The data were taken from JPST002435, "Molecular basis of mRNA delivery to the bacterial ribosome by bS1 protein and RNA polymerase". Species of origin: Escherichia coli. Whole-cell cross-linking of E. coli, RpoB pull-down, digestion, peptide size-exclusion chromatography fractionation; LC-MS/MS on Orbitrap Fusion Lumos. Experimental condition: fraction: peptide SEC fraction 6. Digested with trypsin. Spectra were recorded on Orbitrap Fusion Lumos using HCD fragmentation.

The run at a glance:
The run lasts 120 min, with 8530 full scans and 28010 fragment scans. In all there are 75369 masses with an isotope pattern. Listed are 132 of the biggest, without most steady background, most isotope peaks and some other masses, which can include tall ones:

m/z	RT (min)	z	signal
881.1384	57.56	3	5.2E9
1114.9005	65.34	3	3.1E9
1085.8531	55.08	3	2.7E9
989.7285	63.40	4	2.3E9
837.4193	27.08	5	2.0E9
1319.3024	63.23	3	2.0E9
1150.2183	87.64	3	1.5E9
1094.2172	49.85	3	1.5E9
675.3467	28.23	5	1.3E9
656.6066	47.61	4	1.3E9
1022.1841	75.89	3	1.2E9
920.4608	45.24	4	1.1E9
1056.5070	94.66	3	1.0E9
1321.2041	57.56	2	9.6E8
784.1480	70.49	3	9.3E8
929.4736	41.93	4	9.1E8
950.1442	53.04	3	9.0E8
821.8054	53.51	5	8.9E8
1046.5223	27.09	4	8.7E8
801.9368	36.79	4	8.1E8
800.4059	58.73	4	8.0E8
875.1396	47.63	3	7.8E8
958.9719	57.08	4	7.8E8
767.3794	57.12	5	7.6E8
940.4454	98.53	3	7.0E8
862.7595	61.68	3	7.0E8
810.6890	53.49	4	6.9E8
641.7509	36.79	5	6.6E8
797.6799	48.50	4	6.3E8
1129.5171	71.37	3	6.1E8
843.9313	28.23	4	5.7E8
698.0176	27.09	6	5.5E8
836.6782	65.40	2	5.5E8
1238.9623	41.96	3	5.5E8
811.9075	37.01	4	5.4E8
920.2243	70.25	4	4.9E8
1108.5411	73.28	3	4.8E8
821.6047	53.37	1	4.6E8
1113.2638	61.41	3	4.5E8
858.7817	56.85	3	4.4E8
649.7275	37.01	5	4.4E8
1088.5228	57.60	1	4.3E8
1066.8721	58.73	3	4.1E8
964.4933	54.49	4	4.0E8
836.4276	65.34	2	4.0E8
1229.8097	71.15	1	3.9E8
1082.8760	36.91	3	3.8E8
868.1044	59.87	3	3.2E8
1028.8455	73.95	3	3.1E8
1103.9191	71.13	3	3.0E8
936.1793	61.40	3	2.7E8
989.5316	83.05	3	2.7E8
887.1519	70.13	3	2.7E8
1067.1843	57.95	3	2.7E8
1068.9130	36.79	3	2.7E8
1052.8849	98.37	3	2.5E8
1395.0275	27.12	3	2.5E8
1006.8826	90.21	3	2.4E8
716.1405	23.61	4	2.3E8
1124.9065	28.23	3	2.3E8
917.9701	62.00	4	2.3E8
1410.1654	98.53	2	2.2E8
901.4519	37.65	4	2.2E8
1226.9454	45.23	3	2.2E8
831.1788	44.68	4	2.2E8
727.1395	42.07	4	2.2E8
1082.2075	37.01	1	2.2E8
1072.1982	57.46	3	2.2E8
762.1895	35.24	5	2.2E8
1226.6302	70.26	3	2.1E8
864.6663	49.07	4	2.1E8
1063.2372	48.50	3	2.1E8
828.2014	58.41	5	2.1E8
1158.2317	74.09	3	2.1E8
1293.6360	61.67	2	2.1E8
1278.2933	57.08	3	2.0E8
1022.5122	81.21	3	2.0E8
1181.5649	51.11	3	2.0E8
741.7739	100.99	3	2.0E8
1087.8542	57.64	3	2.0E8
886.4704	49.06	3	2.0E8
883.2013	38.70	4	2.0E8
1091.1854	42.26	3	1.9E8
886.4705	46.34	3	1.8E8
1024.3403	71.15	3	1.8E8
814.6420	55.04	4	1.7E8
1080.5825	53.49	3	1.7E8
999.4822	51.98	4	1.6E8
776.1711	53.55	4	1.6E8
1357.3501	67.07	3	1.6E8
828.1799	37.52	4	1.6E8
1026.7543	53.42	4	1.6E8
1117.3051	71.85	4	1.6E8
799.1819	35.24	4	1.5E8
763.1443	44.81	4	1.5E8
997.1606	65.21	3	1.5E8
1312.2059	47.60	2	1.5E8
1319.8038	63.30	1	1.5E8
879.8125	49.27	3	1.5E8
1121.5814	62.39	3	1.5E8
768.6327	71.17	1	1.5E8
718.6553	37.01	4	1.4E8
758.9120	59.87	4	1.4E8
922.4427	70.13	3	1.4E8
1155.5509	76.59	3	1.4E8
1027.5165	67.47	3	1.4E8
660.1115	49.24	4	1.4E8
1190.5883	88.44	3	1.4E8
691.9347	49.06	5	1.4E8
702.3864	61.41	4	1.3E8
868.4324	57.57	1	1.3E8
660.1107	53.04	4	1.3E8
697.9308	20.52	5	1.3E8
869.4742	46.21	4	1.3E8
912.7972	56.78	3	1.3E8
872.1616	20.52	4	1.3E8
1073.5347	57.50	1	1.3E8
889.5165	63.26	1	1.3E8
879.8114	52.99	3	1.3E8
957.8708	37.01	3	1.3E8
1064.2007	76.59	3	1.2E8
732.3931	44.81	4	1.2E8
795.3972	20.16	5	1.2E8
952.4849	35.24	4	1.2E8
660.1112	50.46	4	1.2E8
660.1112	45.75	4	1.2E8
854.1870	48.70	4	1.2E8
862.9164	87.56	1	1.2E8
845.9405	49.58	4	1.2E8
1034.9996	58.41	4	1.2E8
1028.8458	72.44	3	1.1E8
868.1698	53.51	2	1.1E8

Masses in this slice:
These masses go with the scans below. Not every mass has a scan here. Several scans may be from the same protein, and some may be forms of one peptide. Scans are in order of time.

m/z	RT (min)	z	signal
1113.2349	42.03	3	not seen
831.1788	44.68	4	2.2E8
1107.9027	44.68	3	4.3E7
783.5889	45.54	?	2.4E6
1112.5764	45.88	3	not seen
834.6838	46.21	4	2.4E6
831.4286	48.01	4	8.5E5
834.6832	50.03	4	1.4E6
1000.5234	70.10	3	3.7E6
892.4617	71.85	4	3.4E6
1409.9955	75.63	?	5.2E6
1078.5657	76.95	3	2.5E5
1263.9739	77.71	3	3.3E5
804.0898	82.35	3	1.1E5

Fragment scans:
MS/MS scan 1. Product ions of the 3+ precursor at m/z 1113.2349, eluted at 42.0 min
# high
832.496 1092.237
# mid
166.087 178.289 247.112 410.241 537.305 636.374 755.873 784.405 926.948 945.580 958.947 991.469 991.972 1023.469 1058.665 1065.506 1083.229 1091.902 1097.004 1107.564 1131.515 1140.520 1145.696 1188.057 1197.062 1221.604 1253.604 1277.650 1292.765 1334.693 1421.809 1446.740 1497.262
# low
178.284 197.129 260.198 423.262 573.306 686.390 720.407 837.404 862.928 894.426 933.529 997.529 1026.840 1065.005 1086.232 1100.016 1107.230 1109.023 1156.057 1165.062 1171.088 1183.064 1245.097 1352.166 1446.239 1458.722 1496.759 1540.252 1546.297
Proposed peptide: VM[+15.9949]VTSHLGRPTEGEYNEEFSLLPVVNYLK
Conf.: 0.99
Protein: Phosphoglycerate kinase (pgk, Q8XD03)
Matched peaks: {"int PV": 197.129, "b(2)+": 247.112, "y(2)+": 260.198, "int PVVN": 410.241, "y(3)+": 423.262, "y(4)+": 537.305, "int PVVNY": 573.306, "y(5)+": 636.374, "int PVVNYL": 686.390, "b(7)-CH4SO+": 720.407, "b(14)++": 755.873, "b(7)+": 784.405, "y(7)+": 832.496, "b(15)++": 837.404, "b(16)++": 894.426, "b(9)-CH4SO+": 933.529, "y(8)+": 945.580, "b(17)++": 958.947, "b(9)+": 997.529, "b(18)++": 1023.469, "y(9)+": 1058.665, "precursor-CH4SO+++": 1091.902, "precursor-CH4SO+++ iso1": 1092.237, "b(19)++": 1097.004, "precursor-H2O+++": 1107.230, "precursor-NH3+++": 1107.564, "b(20)-H2O++": 1131.515, "b(20)++": 1140.520, "y(10)+": 1145.696, "y(20)++": 1171.088, "b(21)-H2O++": 1188.057, "b(21)++": 1197.062, "b(22)-NH3++": 1245.097, "b(22)++": 1253.604, "y(22)++": 1277.650, "y(11)+": 1292.765, "y(12)+": 1421.809, "y(25)++": 1446.239, "b(14)-CH4SO+": 1446.740, "y(26)++": 1496.759, "y(26)++ iso1": 1497.262, "y(27)++": 1546.297}

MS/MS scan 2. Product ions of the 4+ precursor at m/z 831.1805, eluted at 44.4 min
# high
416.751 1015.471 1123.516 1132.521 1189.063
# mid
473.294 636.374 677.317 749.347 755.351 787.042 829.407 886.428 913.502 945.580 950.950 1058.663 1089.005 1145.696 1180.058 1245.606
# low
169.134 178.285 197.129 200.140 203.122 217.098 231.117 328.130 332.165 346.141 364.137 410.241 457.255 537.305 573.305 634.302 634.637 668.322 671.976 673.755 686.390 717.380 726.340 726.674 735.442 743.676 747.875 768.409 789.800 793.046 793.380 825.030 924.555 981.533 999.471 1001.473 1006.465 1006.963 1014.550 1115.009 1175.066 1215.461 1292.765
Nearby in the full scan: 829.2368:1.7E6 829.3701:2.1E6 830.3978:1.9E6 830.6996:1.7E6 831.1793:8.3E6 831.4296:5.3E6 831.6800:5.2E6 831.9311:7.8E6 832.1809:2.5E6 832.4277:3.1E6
Relative to scan 1, this peptide measures about 15.99 Da lighter. Shared peaks include that scan's y(4)+, y(5)+, y(8)+, y(9)+, y(10)+ and y(11)+. Shifted by that mass, divided by the ion's charge: that scan's b(2)+ to 231.117, b(7)+ to 768.409, b(9)+ to 981.533, b(14)++ to 747.875, b(15)++ to 829.407.
Proposed peptide: VMVTSHLGRPTEGEYNEEFSLLPVVNYLK
Conf.: 0.99
Protein: Phosphoglycerate kinase (pgk, Q8XD03)
Matched peaks: {"int PV-CO": 169.134, "int PV": 197.129, "a(2)+": 203.122, "b(2)+": 231.117, "int MVT": 332.165, "int PVVN": 410.241, "y(7)++": 416.751, "y(8)++": 473.294, "y(4)+": 537.305, "int PVVNY": 573.305, "b(17)+++": 634.302, "b(17)+++ iso1": 634.637, "y(5)+": 636.374, "b(18)+++": 677.317, "int PVVNYL": 686.390, "b(19)+++": 726.340, "b(19)+++ iso1": 726.674, "y(6)+": 735.442, "b(14)++": 747.875, "b(20)+++": 755.351, "b(7)+": 768.409, "b(21)+++": 793.046, "b(21)+++ iso1": 793.380, "b(15)++": 829.407, "b(16)++": 886.428, "y(8)+": 945.580, "b(17)++": 950.950, "b(9)+": 981.533, "b(18)-H2O++": 1006.465, "b(18)-NH3++": 1006.963, "b(18)++": 1015.471, "y(9)+": 1058.663, "b(19)++": 1089.005, "b(20)-H2O++": 1123.516, "b(20)++": 1132.521, "y(10)+": 1145.696, "b(21)-H2O++": 1180.058, "b(21)++": 1189.063, "b(22)++": 1245.606, "y(11)+": 1292.765}

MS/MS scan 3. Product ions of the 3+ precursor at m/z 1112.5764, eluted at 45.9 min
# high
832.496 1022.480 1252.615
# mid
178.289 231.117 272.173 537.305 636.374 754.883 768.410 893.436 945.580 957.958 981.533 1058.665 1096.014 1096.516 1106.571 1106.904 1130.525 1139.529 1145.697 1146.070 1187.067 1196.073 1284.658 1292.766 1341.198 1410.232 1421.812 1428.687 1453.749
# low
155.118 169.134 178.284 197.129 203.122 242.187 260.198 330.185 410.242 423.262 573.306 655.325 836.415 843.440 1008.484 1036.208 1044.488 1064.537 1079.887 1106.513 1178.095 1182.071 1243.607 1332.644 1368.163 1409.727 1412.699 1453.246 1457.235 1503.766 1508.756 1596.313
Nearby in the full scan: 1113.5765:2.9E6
Proposed peptide: VMVTSHLGRPTEGE[+14.0157]YNEEFSLLPVVNYLK
Conf.: 0.45
Lower-ranked matches: VMVTSHLGRPTE[+14.0157]GEYNEEFSLLPVVNYLK (prob. 0.45); other (prob. 0.10)
The fragments leave the site open.
Protein: Phosphoglycerate kinase (pgk, Q8XD03)
Matched peaks for the first candidate: {"int PV-CO": 169.134, "int PV": 197.129, "a(2)+": 203.122, "b(2)+": 231.117, "y(2)-H2O+": 242.187, "y(2)+": 260.198, "b(3)+": 330.185, "int PVVN": 410.242, "y(3)+": 423.262, "y(4)+": 537.305, "int PVVNY": 573.306, "y(5)+": 636.374, "b(6)+": 655.325, "b(14)++": 754.883, "b(7)+": 768.410, "y(7)+": 832.496, "b(15)++": 836.415, "b(16)++": 893.436, "y(8)+": 945.580, "b(17)++": 957.958, "b(9)+": 981.533, "b(18)++": 1022.480, "y(9)+": 1058.665, "b(19)++": 1096.014, "b(19)++ iso1": 1096.516, "precursor-H2O+++": 1106.571, "precursor-NH3+++": 1106.904, "b(20)-H2O++": 1130.525, "b(20)++": 1139.529, "y(10)+": 1145.697, "y(20)++": 1178.095, "b(21)-H2O++": 1187.067, "b(21)++": 1196.073, "b(22)-H2O++": 1243.607, "b(22)++": 1252.615, "y(22)++": 1284.658, "y(11)+": 1292.766, "y(23)++": 1341.198, "y(24)++": 1409.727, "y(24)++ iso1": 1410.232, "y(12)+": 1421.812, "y(25)++": 1453.246, "y(25)++ iso1": 1453.749, "b(26)++": 1457.235, "y(26)++": 1503.766, "b(14)+": 1508.756}

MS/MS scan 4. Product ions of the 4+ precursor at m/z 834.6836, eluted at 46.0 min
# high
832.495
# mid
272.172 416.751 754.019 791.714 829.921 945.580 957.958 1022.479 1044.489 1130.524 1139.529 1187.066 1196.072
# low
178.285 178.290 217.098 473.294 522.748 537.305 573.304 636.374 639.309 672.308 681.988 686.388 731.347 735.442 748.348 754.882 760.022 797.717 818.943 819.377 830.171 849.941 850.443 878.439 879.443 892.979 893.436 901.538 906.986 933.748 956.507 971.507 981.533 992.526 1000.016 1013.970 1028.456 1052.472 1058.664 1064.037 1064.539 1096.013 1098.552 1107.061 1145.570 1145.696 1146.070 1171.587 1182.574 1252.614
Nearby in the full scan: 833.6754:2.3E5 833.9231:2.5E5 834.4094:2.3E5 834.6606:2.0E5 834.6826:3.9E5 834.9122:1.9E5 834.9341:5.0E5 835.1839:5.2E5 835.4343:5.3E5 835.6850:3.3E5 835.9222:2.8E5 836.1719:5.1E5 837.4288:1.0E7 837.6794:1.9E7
Proposed peptide: VMVTSHLGRPTEGE[+14.0157]YNEEFSLLPVVNYLK
Conf.: 0.20
Lower-ranked matches: VMVTSHLGRPTE[+14.0157]GEYNEEFSLLPVVNYLK (prob. 0.20); other (prob. 0.60)
The fragments leave the site open.
Protein: Phosphoglycerate kinase (pgk, Q8XD03), if the peptide is right
Matched peaks for the first candidate: {"y(7)++": 416.751, "y(8)++": 473.294, "y(4)+": 537.305, "int PVVNY": 573.304, "y(5)+": 636.374, "b(18)+++": 681.988, "int PVVNYL": 686.388, "y(6)+": 735.442, "b(14)++": 754.882, "b(20)+++": 760.022, "b(21)+++": 797.717, "y(7)+": 832.495, "b(16)++": 893.436, "y(8)+": 945.580, "b(17)++": 957.958, "b(9)+": 981.533, "b(18)-NH3++": 1013.970, "b(18)++": 1022.479, "y(9)+": 1058.664, "b(19)++": 1096.013, "b(20)-H2O++": 1130.524, "b(20)++": 1139.529, "y(10)+": 1145.696, "b(21)-H2O++": 1187.066, "b(21)++": 1196.072, "b(22)++": 1252.614}

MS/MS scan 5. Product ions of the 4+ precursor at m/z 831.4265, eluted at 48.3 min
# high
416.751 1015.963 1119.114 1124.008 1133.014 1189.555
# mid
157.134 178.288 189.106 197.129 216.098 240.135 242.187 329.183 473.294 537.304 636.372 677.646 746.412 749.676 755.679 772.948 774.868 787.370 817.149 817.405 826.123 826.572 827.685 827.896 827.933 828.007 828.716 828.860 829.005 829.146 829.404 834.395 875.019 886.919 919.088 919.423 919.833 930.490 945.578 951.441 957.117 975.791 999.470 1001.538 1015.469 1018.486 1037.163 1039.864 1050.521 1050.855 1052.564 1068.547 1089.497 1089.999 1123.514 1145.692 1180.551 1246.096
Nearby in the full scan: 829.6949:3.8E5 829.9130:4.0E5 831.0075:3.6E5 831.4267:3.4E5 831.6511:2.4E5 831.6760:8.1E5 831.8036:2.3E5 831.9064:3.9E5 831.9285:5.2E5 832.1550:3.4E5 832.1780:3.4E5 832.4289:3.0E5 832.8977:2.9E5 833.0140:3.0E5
Compared with scan 2, the neutral mass is about 0.98 Da heavier. Shared peaks include that scan's b(15)++, y(4)+, y(5)+, y(7)++, y(8)+, y(8)++ and y(10)+. Moved by the same mass, divided by the ion's charge: that scan's b(16)++ to 886.919, b(17)++ to 951.441, b(18)++ to 1015.963, b(18)+++ to 677.646, b(19)++ to 1089.497.
Proposed peptide: VMVTSHLGRPTEGEYN[+0.9840]EEFSLLPVVNYLK
Conf.: 0.85
Lower-ranked matches: other (prob. 0.15)
Protein: Phosphoglycerate kinase (pgk, Q8XD03)
Matched peaks: {"int PV": 197.129, "y(2)-H2O+": 242.187, "y(7)++": 416.751, "y(8)++": 473.294, "y(4)+": 537.304, "y(5)+": 636.372, "b(18)+++": 677.646, "b(20)+++": 755.679, "b(15)++": 829.404, "b(16)++": 886.919, "y(8)+": 945.578, "b(17)++": 951.441, "b(18)++": 1015.963, "b(19)++": 1089.497, "b(19)++ iso1": 1089.999, "b(20)-H2O++": 1124.008, "b(20)++": 1133.014, "y(10)+": 1145.692, "b(21)-H2O++": 1180.551, "b(21)++": 1189.555, "b(22)++": 1246.096}

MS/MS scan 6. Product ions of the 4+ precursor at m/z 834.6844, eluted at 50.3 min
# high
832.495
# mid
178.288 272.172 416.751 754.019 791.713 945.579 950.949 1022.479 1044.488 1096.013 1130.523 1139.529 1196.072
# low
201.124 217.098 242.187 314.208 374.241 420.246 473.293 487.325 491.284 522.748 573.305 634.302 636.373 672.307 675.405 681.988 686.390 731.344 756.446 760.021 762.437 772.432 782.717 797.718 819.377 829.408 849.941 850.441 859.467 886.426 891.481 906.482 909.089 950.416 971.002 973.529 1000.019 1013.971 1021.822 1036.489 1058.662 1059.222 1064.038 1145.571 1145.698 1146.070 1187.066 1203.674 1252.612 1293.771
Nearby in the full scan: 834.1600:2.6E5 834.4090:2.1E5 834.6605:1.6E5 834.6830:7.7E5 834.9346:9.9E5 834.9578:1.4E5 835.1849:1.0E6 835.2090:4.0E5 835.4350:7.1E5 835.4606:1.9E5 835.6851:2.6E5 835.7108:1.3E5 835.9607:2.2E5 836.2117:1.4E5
Proposed peptide: VMVTSHLGRPTEGEYNEE[+14.0157]FSLLPVVNYLK
Conf.: 0.35
Lower-ranked matches: other (prob. 0.65)
Protein: Phosphoglycerate kinase (pgk, Q8XD03), if the peptide is right
Matched peaks: {"int VT": 201.124, "y(2)-H2O+": 242.187, "int SLL": 314.208, "y(7)++": 416.751, "y(8)++": 473.293, "int PVVNY": 573.305, "b(17)+++": 634.302, "y(5)+": 636.373, "b(18)+++": 681.988, "int PVVNYL": 686.390, "b(20)+++": 760.021, "b(21)+++": 797.718, "b(15)++": 829.408, "y(7)+": 832.495, "b(16)++": 886.426, "y(8)+": 945.579, "b(17)++": 950.949, "b(18)-NH3++": 1013.971, "b(18)++": 1022.479, "y(9)+": 1058.662, "b(19)++": 1096.013, "b(20)-H2O++": 1130.523, "b(20)++": 1139.529, "y(10)+": 1145.698, "b(21)-H2O++": 1187.066, "b(21)++": 1196.072, "b(22)++": 1252.612}

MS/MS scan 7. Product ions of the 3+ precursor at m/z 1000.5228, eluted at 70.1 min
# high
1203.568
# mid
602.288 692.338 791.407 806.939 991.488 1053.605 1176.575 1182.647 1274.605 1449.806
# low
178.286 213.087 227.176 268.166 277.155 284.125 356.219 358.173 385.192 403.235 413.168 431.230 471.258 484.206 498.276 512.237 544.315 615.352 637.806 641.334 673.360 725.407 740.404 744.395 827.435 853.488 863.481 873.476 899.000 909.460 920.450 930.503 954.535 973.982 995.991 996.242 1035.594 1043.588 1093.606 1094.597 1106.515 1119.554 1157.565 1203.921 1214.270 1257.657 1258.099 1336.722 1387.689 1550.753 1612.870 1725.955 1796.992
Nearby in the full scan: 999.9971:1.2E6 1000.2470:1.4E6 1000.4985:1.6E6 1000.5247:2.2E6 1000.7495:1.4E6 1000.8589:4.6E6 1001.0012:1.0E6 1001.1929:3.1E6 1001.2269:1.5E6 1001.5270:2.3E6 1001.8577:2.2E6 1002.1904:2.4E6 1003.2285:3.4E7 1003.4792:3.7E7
Proposed peptide: ILEPGMVLTVEPGLYIAPDAEVPEQYR
Conf.: 0.99
Protein: Xaa-Pro aminopeptidase (pepP, P15034)
Matched peaks: {"int PD": 213.087, "b(2)+": 227.176, "int PGL": 268.166, "int LY": 277.155, "int EPG": 284.125, "b(3)+": 356.219, "int PGMV": 385.192, "int PDAE": 413.168, "int PGLY": 431.230, "int PGMVL": 498.276, "int PDAEV": 512.237, "int PGLYI": 544.315, "y(10)++": 602.288, "int PGLYIA": 615.352, "y(11)++": 637.806, "b(6)+": 641.334, "y(5)+": 692.338, "b(7)+": 740.404, "y(6)+": 791.407, "b(8)+": 853.488, "y(16)++": 909.460, "y(7)+": 920.450, "b(9)+": 954.535, "y(17)++": 973.982, "y(8)+": 991.488, "b(10)-H2O+": 1035.594, "b(10)+": 1053.605, "y(9)+": 1106.515, "b(11)+": 1182.647, "y(10)+": 1203.568, "y(11)+": 1274.605, "b(13)+": 1336.722, "y(12)+": 1387.689, "b(14)+": 1449.806, "y(13)+": 1550.753, "b(15)+": 1612.870, "b(16)+": 1725.955, "b(17)+": 1796.992}

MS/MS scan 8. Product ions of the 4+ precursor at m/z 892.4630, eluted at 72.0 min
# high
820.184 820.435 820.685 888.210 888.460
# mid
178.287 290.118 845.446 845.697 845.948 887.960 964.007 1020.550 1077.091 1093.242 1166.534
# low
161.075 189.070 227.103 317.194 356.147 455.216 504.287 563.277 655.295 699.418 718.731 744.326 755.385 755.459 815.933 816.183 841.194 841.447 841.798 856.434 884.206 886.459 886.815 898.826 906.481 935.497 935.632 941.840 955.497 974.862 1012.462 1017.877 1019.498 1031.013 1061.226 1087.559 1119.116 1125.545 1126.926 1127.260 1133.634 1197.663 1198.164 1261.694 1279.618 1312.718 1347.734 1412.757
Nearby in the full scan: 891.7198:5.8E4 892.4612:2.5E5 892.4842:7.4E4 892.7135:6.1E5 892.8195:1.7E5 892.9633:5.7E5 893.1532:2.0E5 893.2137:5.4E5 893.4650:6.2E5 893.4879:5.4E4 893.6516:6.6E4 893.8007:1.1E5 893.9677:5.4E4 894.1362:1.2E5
Proposed peptide: GMTPEEVEATGAQIILGNTFHLWLRPGQEIMK
Conf.: 0.90
Protein: Queuine tRNA-ribosyltransferase (tgt, P0A849)
Matched peaks: {"a(2)+": 161.075, "b(2)+": 189.070, "b(3)+": 290.118, "int PEE": 356.147, "int PEEV": 455.216, "int PEEVEA": 655.295, "b(7)+": 744.326, "y(29)++++": 820.184, "y(29)++++ iso1": 820.435, "y(29)++++ iso2": 820.685, "y(30)++++": 845.446, "y(30)++++ iso1": 845.697, "y(30)++++ iso2": 845.948, "precursor-H2O++++": 887.960, "precursor-NH3++++": 888.210, "precursor-NH3++++ iso1": 888.460, "y(24)+++": 898.826, "y(15)++": 935.497, "y(25)+++": 941.840, "y(16)-NH3++": 955.497, "y(16)++": 964.007, "y(26)+++": 974.862, "y(27)+++": 1017.877, "y(17)++": 1020.550, "y(18)++": 1077.091, "y(29)+++": 1093.242, "y(30)+++": 1126.926, "y(30)+++ iso1": 1127.260, "y(19)++": 1133.634, "y(20)++": 1197.663, "y(20)++ iso1": 1198.164, "y(22)++": 1261.694, "y(24)++": 1347.734}

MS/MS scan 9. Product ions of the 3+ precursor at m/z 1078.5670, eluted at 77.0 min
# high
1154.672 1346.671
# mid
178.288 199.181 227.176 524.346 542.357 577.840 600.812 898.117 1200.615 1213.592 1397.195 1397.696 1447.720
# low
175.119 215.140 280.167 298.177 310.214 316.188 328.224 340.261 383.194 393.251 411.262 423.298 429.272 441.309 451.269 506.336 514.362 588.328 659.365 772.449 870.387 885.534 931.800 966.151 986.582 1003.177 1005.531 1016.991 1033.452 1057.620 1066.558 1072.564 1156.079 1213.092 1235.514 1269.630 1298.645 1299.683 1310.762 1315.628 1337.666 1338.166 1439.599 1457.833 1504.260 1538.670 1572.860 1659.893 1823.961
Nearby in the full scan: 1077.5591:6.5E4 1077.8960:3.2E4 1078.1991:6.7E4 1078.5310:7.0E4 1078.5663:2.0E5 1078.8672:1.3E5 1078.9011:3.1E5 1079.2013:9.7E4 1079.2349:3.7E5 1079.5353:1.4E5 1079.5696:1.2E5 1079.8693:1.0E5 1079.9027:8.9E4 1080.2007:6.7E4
Proposed peptide: LLLTTPGIDAETGEYSDFGVPATILAHYLR
Conf.: 0.99
Protein: Constitutive ornithine decarboxylase (speC, P21169)
Matched peaks: {"y(1)+": 175.119, "a(2)+": 199.181, "int LT": 215.140, "b(2)+": 227.176, "int LTT-H2O": 298.177, "int LLT-H2O": 310.214, "int LTT": 316.188, "int LLT": 328.224, "b(3)+": 340.261, "int PGID": 383.194, "b(4)-H2O+": 423.298, "int LLTT": 429.272, "b(4)+": 441.309, "y(3)+": 451.269, "a(5)+": 514.362, "b(5)-H2O+": 524.346, "b(5)+": 542.357, "y(10)++": 577.840, "y(4)+": 588.328, "y(5)+": 659.365, "y(6)+": 772.449, "y(7)+": 885.534, "y(8)+": 986.582, "y(28)+++": 1003.177, "y(9)+": 1057.620, "precursor-H2O+++": 1072.564, "y(10)+": 1154.672, "y(22)++": 1213.092, "y(22)++ iso1": 1213.592, "y(23)++": 1269.630, "y(12)+": 1310.762, "y(25)-H2O++": 1337.666, "y(25)-NH3++": 1338.166, "y(25)++": 1346.671, "y(26)++": 1397.195, "y(26)++ iso1": 1397.696, "y(27)++": 1447.720, "y(13)+": 1457.833, "y(28)++": 1504.260, "y(14)+": 1572.860, "y(15)+": 1659.893}

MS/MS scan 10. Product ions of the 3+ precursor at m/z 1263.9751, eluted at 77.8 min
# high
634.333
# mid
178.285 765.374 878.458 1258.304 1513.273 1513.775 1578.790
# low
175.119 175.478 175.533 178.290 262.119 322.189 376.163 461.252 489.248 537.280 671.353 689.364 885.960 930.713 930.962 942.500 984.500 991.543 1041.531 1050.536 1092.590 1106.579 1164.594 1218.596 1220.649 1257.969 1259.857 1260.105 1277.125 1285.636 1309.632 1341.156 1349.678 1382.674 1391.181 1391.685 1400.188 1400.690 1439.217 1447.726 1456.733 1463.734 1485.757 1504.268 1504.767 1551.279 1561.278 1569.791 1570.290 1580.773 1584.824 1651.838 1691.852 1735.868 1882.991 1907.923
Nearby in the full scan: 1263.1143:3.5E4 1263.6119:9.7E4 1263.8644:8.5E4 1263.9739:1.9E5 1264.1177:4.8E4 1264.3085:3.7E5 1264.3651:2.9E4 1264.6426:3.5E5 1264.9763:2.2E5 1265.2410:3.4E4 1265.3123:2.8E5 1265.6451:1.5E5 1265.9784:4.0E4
Proposed peptide: FNNITVMTNSLHIVNALSELDNEQTILMPGGTFR
Conf.: 0.99
Protein: Glucitol operon repressor (srlR, P15082)
Matched peaks: {"y(1)+": 175.119, "b(2)+": 262.119, "y(2)+": 322.189, "b(3)+": 376.163, "a(4)+": 461.252, "b(4)+": 489.248, "y(5)+": 537.280, "y(6)+": 634.333, "b(6)-H2O+": 671.353, "b(6)+": 689.364, "y(7)+": 765.374, "y(8)+": 878.458, "y(9)+": 991.543, "b(19)-NH3++": 1041.531, "y(10)+": 1092.590, "b(20)++": 1106.579, "b(11)-NH3+": 1218.596, "y(11)+": 1220.649, "precursor-H2O+++": 1257.969, "precursor-NH3+++": 1258.304, "b(23)-NH3++": 1277.125, "b(23)++": 1285.636, "b(24)-NH3++": 1341.156, "b(25)-H2O++": 1391.181, "b(25)-NH3++": 1391.685, "b(25)++": 1400.188, "b(25)++ iso1": 1400.690, "b(26)-H2O++": 1447.726, "b(26)++": 1456.733, "y(13)+": 1463.734, "b(13)+": 1485.757, "b(27)-H2O++": 1504.268, "b(27)-NH3++": 1504.767, "b(27)++": 1513.273, "b(27)++ iso1": 1513.775, "y(28)++": 1551.279, "b(28)-H2O++": 1569.791, "b(28)-NH3++": 1570.290, "b(28)++": 1578.790, "b(14)+": 1584.824, "y(15)+": 1691.852, "b(17)+": 1882.991, "y(17)+": 1907.923}

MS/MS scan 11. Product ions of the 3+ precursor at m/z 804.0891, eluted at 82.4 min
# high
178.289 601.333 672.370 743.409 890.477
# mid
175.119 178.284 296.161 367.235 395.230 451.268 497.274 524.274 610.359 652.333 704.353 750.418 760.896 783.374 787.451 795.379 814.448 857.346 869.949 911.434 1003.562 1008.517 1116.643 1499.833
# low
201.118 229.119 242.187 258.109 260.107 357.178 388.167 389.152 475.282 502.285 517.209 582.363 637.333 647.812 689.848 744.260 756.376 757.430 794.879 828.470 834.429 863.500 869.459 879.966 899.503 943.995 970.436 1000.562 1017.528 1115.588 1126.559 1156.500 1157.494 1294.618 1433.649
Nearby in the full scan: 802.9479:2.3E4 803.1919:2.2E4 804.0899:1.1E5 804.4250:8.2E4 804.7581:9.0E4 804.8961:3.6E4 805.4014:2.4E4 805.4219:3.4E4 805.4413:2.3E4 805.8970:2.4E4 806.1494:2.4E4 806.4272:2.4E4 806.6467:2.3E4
Proposed peptide: [-17.0265]-QALVEQMQPGSAALIFAAPEVTR
Conf.: 0.99
Protein: Xaa-Pro aminopeptidase (pepP, P15034)
Matched peaks: {"y(1)+": 175.119, "int VE": 229.119, "int EQ": 258.109, "int QM": 260.107, "b(3)+": 296.161, "int VEQ": 357.178, "a(4)+": 367.235, "int QMQ": 388.167, "int EQM": 389.152, "b(4)+": 395.230, "int PGSAAL": 497.274, "y(9)++": 502.285, "int EQMQ": 517.209, "b(5)+": 524.274, "y(5)+": 601.333, "b(6)+": 652.333, "y(6)+": 672.370, "y(7)+": 743.409, "y(15)++": 750.418, "b(7)+": 783.374, "y(16)++": 814.448, "y(17)++": 879.966, "y(8)+": 890.477, "b(8)+": 911.434, "y(18)++": 943.995, "y(9)+": 1003.562, "y(19)++": 1008.517, "y(10)+": 1116.643, "b(13)+": 1294.618, "y(15)+": 1499.833}

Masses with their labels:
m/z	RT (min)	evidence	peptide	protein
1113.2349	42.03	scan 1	VM[+15.9949]VTSHLGRPTEGEYNEEFSLLPVVNYLK	pgk
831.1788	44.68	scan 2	VMVTSHLGRPTEGEYNEEFSLLPVVNYLK	pgk
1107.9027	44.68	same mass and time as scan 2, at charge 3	VMVTSHLGRPTEGEYNEEFSLLPVVNYLK	pgk
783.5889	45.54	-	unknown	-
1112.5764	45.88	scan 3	VMVTSHLGRPTEGE[+14.0157]YNEEFSLLPVVNYLK (site uncertain)	pgk
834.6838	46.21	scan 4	VMVTSHLGRPTEGE[+14.0157]YNEEFSLLPVVNYLK (only a guess)	pgk, if the peptide is right
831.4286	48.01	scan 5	VMVTSHLGRPTEGEYN[+0.9840]EEFSLLPVVNYLK	pgk
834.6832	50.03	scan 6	VMVTSHLGRPTEGEYNEE[+14.0157]FSLLPVVNYLK (only a guess)	pgk, if the peptide is right
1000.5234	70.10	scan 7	ILEPGMVLTVEPGLYIAPDAEVPEQYR	pepP
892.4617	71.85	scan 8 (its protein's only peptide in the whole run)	GMTPEEVEATGAQIILGNTFHLWLRPGQEIMK	tgt (rests on one peptide)
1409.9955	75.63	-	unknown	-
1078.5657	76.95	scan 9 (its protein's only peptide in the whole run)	LLLTTPGIDAETGEYSDFGVPATILAHYLR	speC (rests on one peptide)
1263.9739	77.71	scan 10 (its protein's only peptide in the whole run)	FNNITVMTNSLHIVNALSELDNEQTILMPGGTFR	srlR (rests on one peptide)
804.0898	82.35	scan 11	[-17.0265]-QALVEQMQPGSAALIFAAPEVTR	pepP

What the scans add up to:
- Scans 7 and 11: 2 peptides of Xaa-Pro aminopeptidase (pepP, P15034). These scans cover residues 14-36 and 374-400 of its 441 residues.